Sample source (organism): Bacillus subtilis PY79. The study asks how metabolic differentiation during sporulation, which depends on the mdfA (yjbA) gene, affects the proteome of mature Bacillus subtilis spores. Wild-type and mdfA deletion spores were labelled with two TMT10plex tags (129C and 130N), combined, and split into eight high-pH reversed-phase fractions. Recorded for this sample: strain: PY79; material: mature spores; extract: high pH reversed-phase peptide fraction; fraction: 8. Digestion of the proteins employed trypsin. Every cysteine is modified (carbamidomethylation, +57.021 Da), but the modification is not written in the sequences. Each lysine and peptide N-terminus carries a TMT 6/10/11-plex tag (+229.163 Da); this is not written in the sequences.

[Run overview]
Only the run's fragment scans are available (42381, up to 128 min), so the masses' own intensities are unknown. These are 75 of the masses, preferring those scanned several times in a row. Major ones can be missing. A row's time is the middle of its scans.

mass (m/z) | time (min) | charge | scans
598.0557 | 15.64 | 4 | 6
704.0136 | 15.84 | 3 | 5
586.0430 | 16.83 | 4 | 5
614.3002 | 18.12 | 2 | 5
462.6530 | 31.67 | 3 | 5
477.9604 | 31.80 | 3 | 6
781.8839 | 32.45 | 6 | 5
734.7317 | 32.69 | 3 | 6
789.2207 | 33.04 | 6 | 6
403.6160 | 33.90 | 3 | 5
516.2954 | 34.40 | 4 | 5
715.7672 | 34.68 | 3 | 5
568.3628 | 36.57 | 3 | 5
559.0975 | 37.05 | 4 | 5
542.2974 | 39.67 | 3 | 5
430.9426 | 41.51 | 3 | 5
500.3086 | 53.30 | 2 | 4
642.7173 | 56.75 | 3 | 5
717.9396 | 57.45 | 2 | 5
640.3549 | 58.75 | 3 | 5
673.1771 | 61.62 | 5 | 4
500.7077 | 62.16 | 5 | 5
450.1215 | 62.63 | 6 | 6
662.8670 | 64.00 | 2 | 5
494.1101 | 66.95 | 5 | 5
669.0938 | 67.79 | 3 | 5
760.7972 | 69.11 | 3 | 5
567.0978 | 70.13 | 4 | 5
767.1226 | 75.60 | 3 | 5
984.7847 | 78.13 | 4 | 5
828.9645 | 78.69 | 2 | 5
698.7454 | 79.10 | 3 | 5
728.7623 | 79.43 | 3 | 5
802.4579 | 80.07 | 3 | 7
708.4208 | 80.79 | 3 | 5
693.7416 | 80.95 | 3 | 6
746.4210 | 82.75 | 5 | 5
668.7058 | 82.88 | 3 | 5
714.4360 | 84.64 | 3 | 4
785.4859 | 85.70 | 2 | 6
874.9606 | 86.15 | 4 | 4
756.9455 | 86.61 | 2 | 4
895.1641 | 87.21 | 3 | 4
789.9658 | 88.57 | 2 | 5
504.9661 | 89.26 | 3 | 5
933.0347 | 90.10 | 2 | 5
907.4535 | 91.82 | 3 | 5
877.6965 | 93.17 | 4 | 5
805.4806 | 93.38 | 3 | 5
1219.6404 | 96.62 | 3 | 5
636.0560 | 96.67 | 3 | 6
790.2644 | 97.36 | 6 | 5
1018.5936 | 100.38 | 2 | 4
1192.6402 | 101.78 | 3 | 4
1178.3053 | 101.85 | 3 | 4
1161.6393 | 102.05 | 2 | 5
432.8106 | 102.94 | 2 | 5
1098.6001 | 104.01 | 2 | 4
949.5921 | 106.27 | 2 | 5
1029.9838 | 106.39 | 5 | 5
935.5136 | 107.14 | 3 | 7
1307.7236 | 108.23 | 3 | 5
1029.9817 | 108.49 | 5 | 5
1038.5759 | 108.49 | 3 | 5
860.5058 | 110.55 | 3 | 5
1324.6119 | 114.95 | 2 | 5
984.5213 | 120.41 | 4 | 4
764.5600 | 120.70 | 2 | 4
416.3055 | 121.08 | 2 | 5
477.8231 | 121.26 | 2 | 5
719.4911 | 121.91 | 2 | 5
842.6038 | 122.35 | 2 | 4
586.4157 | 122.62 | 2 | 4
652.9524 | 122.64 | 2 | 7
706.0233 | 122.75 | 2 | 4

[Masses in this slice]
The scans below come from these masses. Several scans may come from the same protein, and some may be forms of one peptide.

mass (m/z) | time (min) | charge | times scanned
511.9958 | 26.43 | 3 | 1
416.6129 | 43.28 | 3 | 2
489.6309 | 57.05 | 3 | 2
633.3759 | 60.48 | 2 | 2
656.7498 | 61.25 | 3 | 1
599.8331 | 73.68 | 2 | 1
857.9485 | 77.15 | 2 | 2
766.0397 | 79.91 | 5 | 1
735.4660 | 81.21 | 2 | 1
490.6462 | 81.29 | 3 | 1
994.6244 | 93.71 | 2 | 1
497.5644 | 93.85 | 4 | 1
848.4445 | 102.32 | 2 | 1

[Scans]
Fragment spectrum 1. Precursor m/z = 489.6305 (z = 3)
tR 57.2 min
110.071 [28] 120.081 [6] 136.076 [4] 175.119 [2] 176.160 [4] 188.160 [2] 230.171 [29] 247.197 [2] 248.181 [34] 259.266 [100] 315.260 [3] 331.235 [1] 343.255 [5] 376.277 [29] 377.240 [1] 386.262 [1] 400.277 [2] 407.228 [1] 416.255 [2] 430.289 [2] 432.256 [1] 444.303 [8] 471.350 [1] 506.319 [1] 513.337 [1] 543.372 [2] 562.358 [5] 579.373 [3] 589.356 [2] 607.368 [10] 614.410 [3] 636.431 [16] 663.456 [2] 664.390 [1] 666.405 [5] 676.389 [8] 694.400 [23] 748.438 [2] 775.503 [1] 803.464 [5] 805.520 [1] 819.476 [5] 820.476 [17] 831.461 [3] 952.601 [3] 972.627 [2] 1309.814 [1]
First choice: LTYSHFLK
P(correct): 99%
Other candidates: nothing close
From: tRNA (guanine-N(7)-)-methyltransferase (trmB, O34522)
Fragment matches: 376.277 (y1), 230.171 (tag ion), 110.071 (immonium H), 694.400 (b4), 636.431 (y3), 607.368 (b3), 676.389 (b4-H2O), 444.303 (b2), 120.081 (immonium F), 343.255 (b1), 666.405 (a4), 803.464 (a5), 136.076 (immonium Y), 831.461 (b5), 315.260 (a1), 579.373 (a3), 589.356 (b3-H2O), 471.350 (y2-H2O), 407.228 (b5-H2O 2+)

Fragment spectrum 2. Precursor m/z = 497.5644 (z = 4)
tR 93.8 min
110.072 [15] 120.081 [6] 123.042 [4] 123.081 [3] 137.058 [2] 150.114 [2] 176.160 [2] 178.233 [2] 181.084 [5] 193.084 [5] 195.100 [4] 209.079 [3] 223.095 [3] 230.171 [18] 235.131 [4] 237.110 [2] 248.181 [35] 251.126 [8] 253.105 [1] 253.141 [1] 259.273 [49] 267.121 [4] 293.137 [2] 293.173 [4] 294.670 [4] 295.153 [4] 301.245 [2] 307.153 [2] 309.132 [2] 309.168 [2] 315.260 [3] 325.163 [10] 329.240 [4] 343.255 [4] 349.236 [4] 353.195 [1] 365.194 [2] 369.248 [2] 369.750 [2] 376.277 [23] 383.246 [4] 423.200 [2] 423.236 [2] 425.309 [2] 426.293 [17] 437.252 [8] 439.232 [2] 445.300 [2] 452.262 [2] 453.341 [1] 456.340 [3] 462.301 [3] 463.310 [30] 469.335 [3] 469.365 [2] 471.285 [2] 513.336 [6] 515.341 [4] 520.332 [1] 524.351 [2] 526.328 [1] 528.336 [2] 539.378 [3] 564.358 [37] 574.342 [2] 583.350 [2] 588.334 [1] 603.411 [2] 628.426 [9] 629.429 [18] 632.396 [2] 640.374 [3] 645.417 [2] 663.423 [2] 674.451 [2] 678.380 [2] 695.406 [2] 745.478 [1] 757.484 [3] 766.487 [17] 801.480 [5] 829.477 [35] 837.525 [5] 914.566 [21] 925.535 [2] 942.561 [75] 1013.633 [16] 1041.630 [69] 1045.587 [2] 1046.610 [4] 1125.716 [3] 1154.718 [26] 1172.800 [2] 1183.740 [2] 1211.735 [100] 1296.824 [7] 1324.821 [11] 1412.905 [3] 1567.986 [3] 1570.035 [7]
First choice: RSDLQLVLGLVTSK
P(correct): 99%
Other candidates: nothing close
From: Uncharacterized protein YxjG (yxjG, P42318)
Fragment matches: 1211.735 (b9), 942.561 (b6), 1041.630 (b7), 564.358 (y3), 829.477 (b5), 463.310 (y2), 1154.718 (b8), 376.277 (y1), 914.566 (a6), 230.171 (tag ion), 1013.633 (a7), 1324.821 (b10), 1296.824 (a10), 801.480 (a5), 294.670 (b3 2+), 663.423 (y4), 1183.740 (a9), 445.300 (y2-H2O), 925.535 (b6-NH3), 645.417 (y4-H2O), 588.334 (b3)

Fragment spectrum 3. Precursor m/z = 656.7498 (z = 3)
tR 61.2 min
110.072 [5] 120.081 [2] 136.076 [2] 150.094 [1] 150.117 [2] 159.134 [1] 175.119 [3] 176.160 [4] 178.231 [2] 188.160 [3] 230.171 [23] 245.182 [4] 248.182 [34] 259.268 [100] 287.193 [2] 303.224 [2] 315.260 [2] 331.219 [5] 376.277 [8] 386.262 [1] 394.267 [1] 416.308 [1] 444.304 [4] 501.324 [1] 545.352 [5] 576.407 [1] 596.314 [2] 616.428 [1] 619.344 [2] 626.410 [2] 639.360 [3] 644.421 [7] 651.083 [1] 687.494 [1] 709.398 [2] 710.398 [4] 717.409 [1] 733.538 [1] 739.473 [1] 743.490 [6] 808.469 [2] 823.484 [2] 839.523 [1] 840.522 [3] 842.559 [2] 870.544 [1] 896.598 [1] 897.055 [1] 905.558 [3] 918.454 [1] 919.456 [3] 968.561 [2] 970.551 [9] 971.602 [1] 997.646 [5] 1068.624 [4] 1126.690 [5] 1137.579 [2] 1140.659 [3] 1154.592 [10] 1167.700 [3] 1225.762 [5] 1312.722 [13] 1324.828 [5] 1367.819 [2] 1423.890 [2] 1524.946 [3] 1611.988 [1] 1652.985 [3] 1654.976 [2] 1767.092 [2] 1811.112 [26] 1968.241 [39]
First choice: TITVVVETYKK
P(correct): 99%
Other candidates: nothing close
From: Small ribosomal subunit protein uS17 (rpsQ, P12874)
Fragment matches: 1968.241 (prec), 230.171 (tag ion), 376.277 (y1), 644.421 (b4), 743.490 (b5), 331.219 (b1), 1324.828 (y7), 545.352 (b3), 997.646 (y4), 1126.690 (y5), 1225.762 (y6), 444.304 (b2), 1524.946 (y9), 303.224 (a1), 842.559 (b6), 136.076 (immonium Y), 1423.890 (y8), 626.410 (b4-H2O), 971.602 (b7), 733.538 (y2), 896.598 (y3), 651.083 (prec-NH3 3+), 416.308 (a2), 616.428 (a4)

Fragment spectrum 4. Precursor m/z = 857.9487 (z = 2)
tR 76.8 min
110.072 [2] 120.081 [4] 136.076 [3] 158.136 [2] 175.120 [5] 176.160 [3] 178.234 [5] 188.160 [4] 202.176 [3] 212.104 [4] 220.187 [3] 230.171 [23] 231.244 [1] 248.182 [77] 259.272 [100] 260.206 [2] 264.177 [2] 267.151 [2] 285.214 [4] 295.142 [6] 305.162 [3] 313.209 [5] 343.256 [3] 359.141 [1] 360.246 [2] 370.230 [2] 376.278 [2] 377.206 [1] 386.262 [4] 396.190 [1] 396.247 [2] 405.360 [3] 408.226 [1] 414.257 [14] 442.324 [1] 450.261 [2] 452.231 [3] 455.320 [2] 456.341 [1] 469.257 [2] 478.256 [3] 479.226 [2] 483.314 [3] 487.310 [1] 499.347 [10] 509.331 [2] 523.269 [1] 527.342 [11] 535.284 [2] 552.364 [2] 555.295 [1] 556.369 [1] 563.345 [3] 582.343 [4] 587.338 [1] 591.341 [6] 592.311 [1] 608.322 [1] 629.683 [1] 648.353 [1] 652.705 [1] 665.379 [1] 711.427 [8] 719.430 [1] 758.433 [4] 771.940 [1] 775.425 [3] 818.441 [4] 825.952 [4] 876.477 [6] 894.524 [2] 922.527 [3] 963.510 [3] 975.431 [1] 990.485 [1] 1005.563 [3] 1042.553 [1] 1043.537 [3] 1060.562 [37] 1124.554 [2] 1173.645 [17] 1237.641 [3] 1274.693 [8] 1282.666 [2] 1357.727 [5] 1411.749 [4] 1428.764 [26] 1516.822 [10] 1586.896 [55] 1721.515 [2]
First choice: M[+15.9949]TIPSPNM[+15.9949]LFFR
P(correct): 90%
Other candidates: nothing close
From: Uncharacterized protein YxjG (yxjG, P42318)
Fragment matches: 1060.562 (y9-CH4SO), 230.171 (tag ion), 1173.645 (y10-CH4SO), 414.257 (b2-CH4SO), 527.342 (b3-CH4SO), 711.427 (b5-CH4SO), 1274.693 (y11-CH4SO), 876.477 (y7-CH4SO), 591.341 (b3), 175.120 (y1), 825.952 (prec-CH4SO 2+), 120.081 (immonium F), 582.343 (y4), 478.256 (b2), 775.425 (b5), 563.345 (a3), 963.510 (y8-CH4SO), 452.231 (y3-NH3), 922.527 (b7-CH4SO), 1237.641 (y10), 305.162 (y2-NH3), 1124.554 (y9), 469.257 (y3), 450.261 (a2), 377.206 (b1), 665.379 (y5-CH4SO)

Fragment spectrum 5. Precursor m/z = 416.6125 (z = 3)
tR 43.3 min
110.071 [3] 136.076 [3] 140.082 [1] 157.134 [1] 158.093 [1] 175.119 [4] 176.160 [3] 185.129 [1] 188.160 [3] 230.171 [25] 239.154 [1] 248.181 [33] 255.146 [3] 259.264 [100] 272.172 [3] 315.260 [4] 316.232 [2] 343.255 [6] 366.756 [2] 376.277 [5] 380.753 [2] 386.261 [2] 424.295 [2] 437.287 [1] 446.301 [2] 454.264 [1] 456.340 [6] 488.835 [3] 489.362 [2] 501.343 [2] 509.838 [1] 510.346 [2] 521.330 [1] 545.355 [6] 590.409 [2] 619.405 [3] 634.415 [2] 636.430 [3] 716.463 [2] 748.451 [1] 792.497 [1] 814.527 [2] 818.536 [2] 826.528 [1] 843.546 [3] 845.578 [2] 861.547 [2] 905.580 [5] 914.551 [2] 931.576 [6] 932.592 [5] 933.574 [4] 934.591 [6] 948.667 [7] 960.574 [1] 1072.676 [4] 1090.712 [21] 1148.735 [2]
First choice: LILM[+15.9949]VGK
P(correct): 25%
Other candidates: nothing close
From: SF3 helicase domain-containing protein (SC09_Contig28orf00221, A0A0D1KMM8), if the peptide is right
Fragment matches: 230.171 (tag ion), 456.340 (b2), 343.255 (b1), 905.580 (y6), 376.277 (y1), 315.260 (a1), 716.463 (b4), 792.497 (y5)

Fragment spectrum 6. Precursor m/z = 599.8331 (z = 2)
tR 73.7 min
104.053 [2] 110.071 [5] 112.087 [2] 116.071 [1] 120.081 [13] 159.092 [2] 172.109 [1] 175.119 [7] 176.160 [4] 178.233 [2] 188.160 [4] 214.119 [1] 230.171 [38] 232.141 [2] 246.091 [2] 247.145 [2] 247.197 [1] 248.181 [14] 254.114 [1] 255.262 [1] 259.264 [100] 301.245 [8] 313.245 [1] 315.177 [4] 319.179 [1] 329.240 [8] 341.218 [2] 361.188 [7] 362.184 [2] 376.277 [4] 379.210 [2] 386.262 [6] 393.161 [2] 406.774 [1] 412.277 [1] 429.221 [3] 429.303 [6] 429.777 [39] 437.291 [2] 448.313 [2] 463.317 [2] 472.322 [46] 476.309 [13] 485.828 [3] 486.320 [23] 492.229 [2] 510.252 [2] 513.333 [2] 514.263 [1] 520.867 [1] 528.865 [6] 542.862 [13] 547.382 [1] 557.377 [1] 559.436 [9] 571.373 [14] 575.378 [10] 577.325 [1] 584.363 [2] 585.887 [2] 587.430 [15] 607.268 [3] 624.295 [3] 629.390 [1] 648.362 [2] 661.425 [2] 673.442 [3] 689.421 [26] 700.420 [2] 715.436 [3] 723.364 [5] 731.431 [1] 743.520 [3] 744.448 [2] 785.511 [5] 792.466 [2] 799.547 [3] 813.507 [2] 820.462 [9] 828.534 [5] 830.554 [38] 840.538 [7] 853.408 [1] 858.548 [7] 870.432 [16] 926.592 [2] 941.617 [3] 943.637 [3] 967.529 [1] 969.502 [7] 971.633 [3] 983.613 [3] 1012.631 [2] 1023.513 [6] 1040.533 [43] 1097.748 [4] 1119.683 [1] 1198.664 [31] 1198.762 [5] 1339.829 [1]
First choice: VFVNMFGR
P(correct): 99%
Other candidates: nothing close
From: Transcription termination/antitermination protein NusG (nusG, Q06795)
Fragment matches: 230.171 (tag ion), 1198.664 (prec), 689.421 (b4), 870.432 (y7), 120.081 (immonium F), 476.309 (b2), 575.378 (b3), 820.462 (b5), 329.240 (b1), 301.245 (a1), 175.119 (y1), 723.364 (y6), 624.295 (y5), 607.268 (y5-NH3), 792.466 (a5), 362.184 (y6 2+), 661.425 (a4), 448.313 (a2), 104.053 (immonium M), 510.252 (y4), 112.087 (immonium R-NH3), 379.210 (y3), 232.141 (y2), 547.382 (a3), 967.529 (b6), 853.408 (y7-NH3)

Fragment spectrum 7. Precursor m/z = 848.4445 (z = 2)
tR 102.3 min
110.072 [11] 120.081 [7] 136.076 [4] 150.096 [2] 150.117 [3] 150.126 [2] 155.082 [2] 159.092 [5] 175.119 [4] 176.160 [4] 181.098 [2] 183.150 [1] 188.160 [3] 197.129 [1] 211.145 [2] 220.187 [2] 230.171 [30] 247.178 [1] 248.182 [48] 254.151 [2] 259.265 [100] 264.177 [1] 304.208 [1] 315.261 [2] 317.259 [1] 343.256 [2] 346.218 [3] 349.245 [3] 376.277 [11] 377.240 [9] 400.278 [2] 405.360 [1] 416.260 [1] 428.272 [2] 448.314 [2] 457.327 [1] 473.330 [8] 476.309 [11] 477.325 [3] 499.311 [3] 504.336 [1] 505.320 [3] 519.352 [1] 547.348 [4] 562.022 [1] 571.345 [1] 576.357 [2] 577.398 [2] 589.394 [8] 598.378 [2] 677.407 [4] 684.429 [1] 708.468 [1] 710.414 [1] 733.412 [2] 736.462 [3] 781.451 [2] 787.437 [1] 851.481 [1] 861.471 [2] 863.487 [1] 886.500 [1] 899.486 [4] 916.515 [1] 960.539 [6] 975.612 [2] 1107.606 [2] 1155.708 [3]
First choice: unassigned

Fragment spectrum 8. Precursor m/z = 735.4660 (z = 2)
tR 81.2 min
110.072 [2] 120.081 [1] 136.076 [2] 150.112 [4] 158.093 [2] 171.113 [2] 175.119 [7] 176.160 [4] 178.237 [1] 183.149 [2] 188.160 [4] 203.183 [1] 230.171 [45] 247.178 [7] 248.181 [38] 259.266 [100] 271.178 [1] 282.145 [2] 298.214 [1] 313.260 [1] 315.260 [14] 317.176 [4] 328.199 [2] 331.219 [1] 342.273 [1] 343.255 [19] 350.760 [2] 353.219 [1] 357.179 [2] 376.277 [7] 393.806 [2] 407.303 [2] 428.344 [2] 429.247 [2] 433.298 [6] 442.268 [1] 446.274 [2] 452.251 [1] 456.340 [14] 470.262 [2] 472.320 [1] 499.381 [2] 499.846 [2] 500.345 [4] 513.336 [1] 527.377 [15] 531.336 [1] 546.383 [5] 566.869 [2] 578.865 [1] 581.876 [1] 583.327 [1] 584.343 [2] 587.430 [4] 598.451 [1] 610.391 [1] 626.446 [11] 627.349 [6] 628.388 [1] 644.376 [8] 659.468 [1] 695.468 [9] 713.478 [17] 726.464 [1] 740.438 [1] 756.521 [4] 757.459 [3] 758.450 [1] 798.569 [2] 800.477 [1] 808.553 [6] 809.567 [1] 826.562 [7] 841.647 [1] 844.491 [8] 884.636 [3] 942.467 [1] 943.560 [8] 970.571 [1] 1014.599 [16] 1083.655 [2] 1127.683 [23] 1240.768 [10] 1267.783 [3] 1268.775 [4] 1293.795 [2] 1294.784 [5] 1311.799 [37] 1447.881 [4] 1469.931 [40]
First choice: LLAVSIPTTGLR
P(correct): 99%
Other candidates: nothing close
From: Sporulation protein YkvU (ykvU, O31686)
Fragment matches: 230.171 (tag ion), 1469.931 (prec), 1127.683 (y11), 343.255 (b1), 713.478 (b5), 1014.599 (y10), 527.377 (b3), 315.260 (a1), 456.340 (b2), 626.446 (b4), 695.468 (b5-H2O), 844.491 (y8), 644.376 (y6), 943.560 (y9), 175.119 (y1), 826.562 (b6), 627.349 (y6-NH3), 808.553 (b6-H2O), 757.459 (y7), 158.093 (y1-NH3), 328.199 (y3-NH3), 428.344 (a2), 470.262 (internal PTTGL), 446.274 (y4), 798.569 (a6), 429.247 (y4-NH3), 357.179 (internal PTTG), 499.381 (a3), 740.438 (y7-NH3), 271.178 (y2-NH3), 598.451 (a4), 726.464 (prec-H2O 2+)

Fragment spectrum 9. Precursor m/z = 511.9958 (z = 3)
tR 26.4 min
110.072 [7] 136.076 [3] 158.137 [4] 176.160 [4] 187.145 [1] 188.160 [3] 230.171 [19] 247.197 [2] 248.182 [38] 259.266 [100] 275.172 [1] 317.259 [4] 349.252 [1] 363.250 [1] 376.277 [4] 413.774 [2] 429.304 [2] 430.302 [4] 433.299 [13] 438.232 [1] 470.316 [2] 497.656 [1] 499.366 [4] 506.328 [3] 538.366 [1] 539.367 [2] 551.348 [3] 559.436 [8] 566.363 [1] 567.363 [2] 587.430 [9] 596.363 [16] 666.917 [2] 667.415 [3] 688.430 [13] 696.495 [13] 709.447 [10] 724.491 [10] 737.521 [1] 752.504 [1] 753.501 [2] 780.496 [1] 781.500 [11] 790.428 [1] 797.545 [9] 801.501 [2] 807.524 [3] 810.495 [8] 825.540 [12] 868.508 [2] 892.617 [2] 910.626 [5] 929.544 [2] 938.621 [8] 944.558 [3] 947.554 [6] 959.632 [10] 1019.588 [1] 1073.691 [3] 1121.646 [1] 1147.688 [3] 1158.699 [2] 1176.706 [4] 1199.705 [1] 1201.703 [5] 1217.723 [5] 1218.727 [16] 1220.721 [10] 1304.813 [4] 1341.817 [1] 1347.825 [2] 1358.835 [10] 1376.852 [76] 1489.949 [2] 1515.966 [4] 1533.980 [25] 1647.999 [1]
First choice: KHTLYGK
P(correct): 99%
Other candidates: nothing close
From: Small ribosomal subunit protein uS17 (rpsQ, P12874)
Fragment matches: 1533.980 (prec), 230.171 (tag ion), 596.363 (y3), 433.299 (y2), 696.495 (a2), 825.540 (b3), 724.491 (b2), 709.447 (y4), 797.545 (a3), 587.430 (b1), 810.495 (y5), 559.436 (a1), 938.621 (b4), 110.072 (immonium H), 947.554 (y6), 910.626 (a4), 376.277 (y1), 136.076 (immonium Y), 551.348 (b5 2+), 807.524 (b3-H2O), 929.544 (y6-H2O), 1158.699 (b6)

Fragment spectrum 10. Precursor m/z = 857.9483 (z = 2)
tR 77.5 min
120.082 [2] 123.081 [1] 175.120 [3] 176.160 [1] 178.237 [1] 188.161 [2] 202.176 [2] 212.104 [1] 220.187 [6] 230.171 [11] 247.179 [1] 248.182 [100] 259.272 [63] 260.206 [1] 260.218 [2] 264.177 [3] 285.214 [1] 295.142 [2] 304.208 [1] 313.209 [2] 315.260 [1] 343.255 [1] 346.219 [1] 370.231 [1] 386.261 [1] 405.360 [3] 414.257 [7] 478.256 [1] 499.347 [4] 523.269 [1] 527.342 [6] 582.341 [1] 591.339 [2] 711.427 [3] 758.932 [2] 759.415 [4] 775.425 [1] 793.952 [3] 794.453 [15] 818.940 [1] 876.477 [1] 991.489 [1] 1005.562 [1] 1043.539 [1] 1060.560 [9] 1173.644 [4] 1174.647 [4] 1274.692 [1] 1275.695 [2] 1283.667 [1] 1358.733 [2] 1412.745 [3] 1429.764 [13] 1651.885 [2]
The same precursor as scan 4. Recurring here: that scan's b2, b3, b5, y1 and y4.
First choice: M[+15.9949]TIPSPNM[+15.9949]LFFR
P(correct): 90%
Other candidates: nothing close
From: Uncharacterized protein YxjG (yxjG, P42318)
Fragment matches: 230.171 (tag ion), 1060.560 (y9-CH4SO), 414.257 (b2-CH4SO), 527.342 (b3-CH4SO), 1174.647 (y10-CH4SO 13C), 1173.644 (y10-CH4SO), 175.120 (y1), 711.427 (b5-CH4SO), 1275.695 (y11-CH4SO 13C), 120.082 (immonium F), 591.339 (b3), 1274.692 (y11-CH4SO), 478.256 (b2), 876.477 (y7-CH4SO), 582.341 (y4), 775.425 (b5)

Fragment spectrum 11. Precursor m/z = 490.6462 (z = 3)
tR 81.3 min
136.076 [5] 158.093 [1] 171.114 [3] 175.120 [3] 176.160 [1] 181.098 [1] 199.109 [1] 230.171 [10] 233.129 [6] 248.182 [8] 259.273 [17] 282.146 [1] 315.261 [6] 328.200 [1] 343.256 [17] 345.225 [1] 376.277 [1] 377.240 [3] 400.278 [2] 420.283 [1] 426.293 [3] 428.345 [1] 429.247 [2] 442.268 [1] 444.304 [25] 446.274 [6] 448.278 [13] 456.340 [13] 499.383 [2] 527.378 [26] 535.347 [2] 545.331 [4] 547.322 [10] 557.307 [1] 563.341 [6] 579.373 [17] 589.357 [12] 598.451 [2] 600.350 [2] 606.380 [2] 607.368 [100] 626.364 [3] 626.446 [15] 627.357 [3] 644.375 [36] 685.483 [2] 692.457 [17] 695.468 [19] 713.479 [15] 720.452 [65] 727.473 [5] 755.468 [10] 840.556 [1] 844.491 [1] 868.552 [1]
The same neutral mass as scan 8, in a different charge state and at about the same time. Recurring here: scan 8's b2, b3, b4, b5, y1, y4, y6 and y8.
First choice: LLAVSIPTTGLR
P(correct): 99%
Other candidates: nothing close
From: Sporulation protein YkvU (ykvU, O31686)
Fragment matches: 644.375 (y6), 527.378 (b3), 695.468 (b5-H2O), 343.256 (b1), 713.479 (b5), 626.446 (b4), 456.340 (b2), 230.171 (tag ion), 547.322 (y5), 446.274 (y4), 315.261 (a1), 175.120 (y1), 626.364 (y6-H2O), 685.483 (a5), 499.383 (a3), 598.451 (a4), 429.247 (y4-NH3), 844.491 (y8), 345.225 (y3), 328.200 (y3-NH3), 158.093 (y1-NH3), 428.345 (a2)

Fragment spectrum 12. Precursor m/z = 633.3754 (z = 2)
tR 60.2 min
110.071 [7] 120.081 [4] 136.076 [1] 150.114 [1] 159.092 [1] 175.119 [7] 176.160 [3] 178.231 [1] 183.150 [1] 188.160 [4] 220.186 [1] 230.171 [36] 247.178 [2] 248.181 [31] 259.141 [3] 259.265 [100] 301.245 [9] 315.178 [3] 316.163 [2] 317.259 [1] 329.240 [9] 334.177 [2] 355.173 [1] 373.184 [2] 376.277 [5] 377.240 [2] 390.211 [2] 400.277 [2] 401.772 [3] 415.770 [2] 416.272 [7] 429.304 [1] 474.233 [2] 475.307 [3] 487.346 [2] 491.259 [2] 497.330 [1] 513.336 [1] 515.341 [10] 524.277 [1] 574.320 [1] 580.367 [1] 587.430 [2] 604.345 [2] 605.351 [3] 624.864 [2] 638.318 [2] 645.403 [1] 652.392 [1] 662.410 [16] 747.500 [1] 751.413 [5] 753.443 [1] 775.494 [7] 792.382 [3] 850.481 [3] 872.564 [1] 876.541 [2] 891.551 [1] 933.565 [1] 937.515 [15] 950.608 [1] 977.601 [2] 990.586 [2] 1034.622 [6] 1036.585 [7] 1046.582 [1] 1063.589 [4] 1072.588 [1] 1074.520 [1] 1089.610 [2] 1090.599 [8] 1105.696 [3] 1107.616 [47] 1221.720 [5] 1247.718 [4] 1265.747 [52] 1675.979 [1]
First choice: VSVFLTGGTR
P(correct): 99%
Other candidates: nothing close
From: Sporulation protein YkvU (ykvU, O31686)
Fragment matches: 1265.747 (prec), 230.171 (tag ion), 662.410 (b4), 937.515 (y9), 515.341 (b3), 301.245 (a1), 329.240 (b1), 416.272 (b2), 175.119 (y1), 775.494 (b5), 751.413 (y7), 120.081 (immonium F), 850.481 (y8), 315.178 (y3-H2O), 259.141 (y2-NH3), 334.177 (internal SVF), 487.346 (a3), 990.586 (b8), 390.211 (y4), 876.541 (b6), 316.163 (y3-NH3), 491.259 (y5), 604.345 (y6), 624.864 (prec-NH3 2+), 474.233 (y5-NH3), 373.184 (y4-NH3), 933.565 (b7), 497.330 (b3-H2O), 747.500 (a5)

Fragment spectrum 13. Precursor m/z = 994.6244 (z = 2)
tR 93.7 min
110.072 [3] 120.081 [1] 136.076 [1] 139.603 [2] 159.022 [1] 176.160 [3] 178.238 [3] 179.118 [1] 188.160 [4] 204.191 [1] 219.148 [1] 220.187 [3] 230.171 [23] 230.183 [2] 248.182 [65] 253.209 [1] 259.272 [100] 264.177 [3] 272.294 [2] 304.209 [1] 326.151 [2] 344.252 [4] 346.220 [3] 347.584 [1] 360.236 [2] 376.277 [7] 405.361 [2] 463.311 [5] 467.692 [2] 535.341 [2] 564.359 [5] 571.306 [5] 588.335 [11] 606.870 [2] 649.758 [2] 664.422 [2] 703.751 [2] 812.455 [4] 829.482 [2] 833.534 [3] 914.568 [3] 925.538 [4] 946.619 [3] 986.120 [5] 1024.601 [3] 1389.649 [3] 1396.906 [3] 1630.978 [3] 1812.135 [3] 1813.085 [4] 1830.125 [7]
First choice: RSDLQLVLGLVTSK at M+1
P(correct): 99%
Other candidates: nothing close
From: Uncharacterized protein YxjG (yxjG, P42318)
Fragment matches: 230.171 (tag ion), 588.335 (b3), 376.277 (y1), 564.359 (y3), 571.306 (b3-NH3), 463.311 (y2), 925.538 (b6-NH3), 812.455 (b5-NH3), 833.534 (y6), 946.619 (y7), 1024.601 (b7-NH3), 829.482 (b5)

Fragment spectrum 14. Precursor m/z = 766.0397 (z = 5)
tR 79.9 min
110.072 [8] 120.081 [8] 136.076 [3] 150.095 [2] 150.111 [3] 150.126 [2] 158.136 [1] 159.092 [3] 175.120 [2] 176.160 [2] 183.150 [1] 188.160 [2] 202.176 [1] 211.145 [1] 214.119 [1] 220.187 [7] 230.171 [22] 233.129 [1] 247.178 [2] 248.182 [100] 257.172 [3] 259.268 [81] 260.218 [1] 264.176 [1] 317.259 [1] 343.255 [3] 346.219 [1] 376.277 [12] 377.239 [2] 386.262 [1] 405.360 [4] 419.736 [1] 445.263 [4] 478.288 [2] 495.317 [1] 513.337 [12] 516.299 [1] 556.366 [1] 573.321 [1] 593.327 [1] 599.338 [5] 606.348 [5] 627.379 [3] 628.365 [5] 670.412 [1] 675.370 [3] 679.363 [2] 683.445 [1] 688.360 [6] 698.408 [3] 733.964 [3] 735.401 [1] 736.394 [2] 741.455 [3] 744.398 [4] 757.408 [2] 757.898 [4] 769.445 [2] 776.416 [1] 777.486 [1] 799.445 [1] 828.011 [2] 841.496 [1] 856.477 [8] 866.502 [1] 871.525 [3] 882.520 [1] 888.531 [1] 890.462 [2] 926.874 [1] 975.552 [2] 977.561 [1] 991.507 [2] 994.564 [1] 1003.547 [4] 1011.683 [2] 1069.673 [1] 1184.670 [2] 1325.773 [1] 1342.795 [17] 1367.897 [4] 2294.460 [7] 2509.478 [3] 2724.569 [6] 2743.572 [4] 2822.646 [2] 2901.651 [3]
First choice: NTPGVTGFVGSAGSGSKPTPLLPGEAETILKR
P(correct): 90%
Other candidates: nothing close
From: Transcription termination/antitermination protein NusG (nusG, Q06795)
Fragment matches: 230.171 (tag ion), 1342.795 (y10), 120.081 (immonium F), 856.477 (b7), 2724.569 (y23), 599.338 (b4), 445.263 (b2), 1003.547 (b8), 698.408 (b5), 2509.478 (y20), 175.120 (y1), 975.552 (a8), 670.412 (a5), 1325.773 (y10-NH3)

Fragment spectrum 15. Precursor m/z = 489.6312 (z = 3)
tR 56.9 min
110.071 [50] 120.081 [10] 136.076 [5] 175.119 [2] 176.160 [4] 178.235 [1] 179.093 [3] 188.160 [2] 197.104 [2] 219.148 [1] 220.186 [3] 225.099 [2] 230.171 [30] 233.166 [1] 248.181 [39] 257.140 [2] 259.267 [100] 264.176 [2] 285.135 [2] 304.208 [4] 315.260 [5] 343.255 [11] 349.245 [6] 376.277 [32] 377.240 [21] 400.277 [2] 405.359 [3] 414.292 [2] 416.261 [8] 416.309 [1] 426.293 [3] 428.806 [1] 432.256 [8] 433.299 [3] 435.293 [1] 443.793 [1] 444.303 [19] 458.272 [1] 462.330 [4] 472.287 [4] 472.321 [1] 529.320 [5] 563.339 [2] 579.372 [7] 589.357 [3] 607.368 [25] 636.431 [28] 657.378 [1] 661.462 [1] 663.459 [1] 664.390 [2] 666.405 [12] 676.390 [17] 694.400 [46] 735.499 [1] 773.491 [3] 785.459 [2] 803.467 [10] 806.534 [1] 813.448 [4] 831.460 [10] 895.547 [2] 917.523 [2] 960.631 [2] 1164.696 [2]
The same precursor as scan 1 and at about the same time. Shared peaks include scan 1's b1, b2, b3, b4, b5, y1 and y3.
First choice: LTYSHFLK
P(correct): 99%
Other candidates: nothing close
From: tRNA (guanine-N(7)-)-methyltransferase (trmB, O34522)
Fragment matches: 110.071 (immonium H), 694.400 (b4), 376.277 (y1), 230.171 (tag ion), 636.431 (y3), 607.368 (b3), 444.303 (b2), 676.390 (b4-H2O), 666.405 (a4), 343.255 (b1), 803.467 (a5), 831.460 (b5), 120.081 (immonium F), 579.372 (a3), 315.260 (a1), 136.076 (immonium Y), 813.448 (b5-H2O), 773.491 (y4), 589.357 (b3-H2O), 426.293 (b2-H2O), 257.140 (internal HF-CO), 225.099 (internal SH), 197.104 (internal SH-CO), 285.135 (internal HF), 416.309 (a2)

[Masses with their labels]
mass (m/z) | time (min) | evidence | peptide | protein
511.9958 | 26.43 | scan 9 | KHTLYGK | rpsQ
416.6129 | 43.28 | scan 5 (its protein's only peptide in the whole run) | LILM[+15.9949]VGK (only a guess) | SF3 helicase domain-containing protein (A0A0D1KMM8), if the peptide is right (rests on one peptide)
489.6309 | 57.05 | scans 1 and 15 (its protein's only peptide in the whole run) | LTYSHFLK | trmB (rests on one peptide)
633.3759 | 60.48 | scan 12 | VSVFLTGGTR | ykvU
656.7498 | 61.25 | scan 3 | TITVVVETYKK | rpsQ
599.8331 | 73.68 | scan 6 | VFVNMFGR | nusG
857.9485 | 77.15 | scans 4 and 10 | M[+15.9949]TIPSPNM[+15.9949]LFFR | yxjG
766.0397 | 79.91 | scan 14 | NTPGVTGFVGSAGSGSKPTPLLPGEAETILKR | nusG
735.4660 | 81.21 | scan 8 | LLAVSIPTTGLR | ykvU
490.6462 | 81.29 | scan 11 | LLAVSIPTTGLR | ykvU
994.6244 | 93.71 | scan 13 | RSDLQLVLGLVTSK at M+1 | yxjG
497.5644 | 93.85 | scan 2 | RSDLQLVLGLVTSK | yxjG
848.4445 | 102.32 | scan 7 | unassigned | -

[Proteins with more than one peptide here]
- Scans 2, 4, 10 and 13: 2 peptides of Uncharacterized protein YxjG (yxjG, P42318). These scans cover residues 147-158 and 301-314 of its 378 residues.
- Scans 3 and 9: 2 peptides of Small ribosomal subunit protein uS17 (rpsQ, P12874). These scans cover residues 22-38 of its 87 residues.
- Scans 6 and 14: 2 peptides of Transcription termination/antitermination protein NusG (nusG, Q06795). These scans cover residues 81-112 and 156-163 of its 177 residues.
- Scans 8, 11 and 12: 2 peptides of Sporulation protein YkvU (ykvU, O31686). These scans cover residues 220-231 and 430-439 of its 445 residues.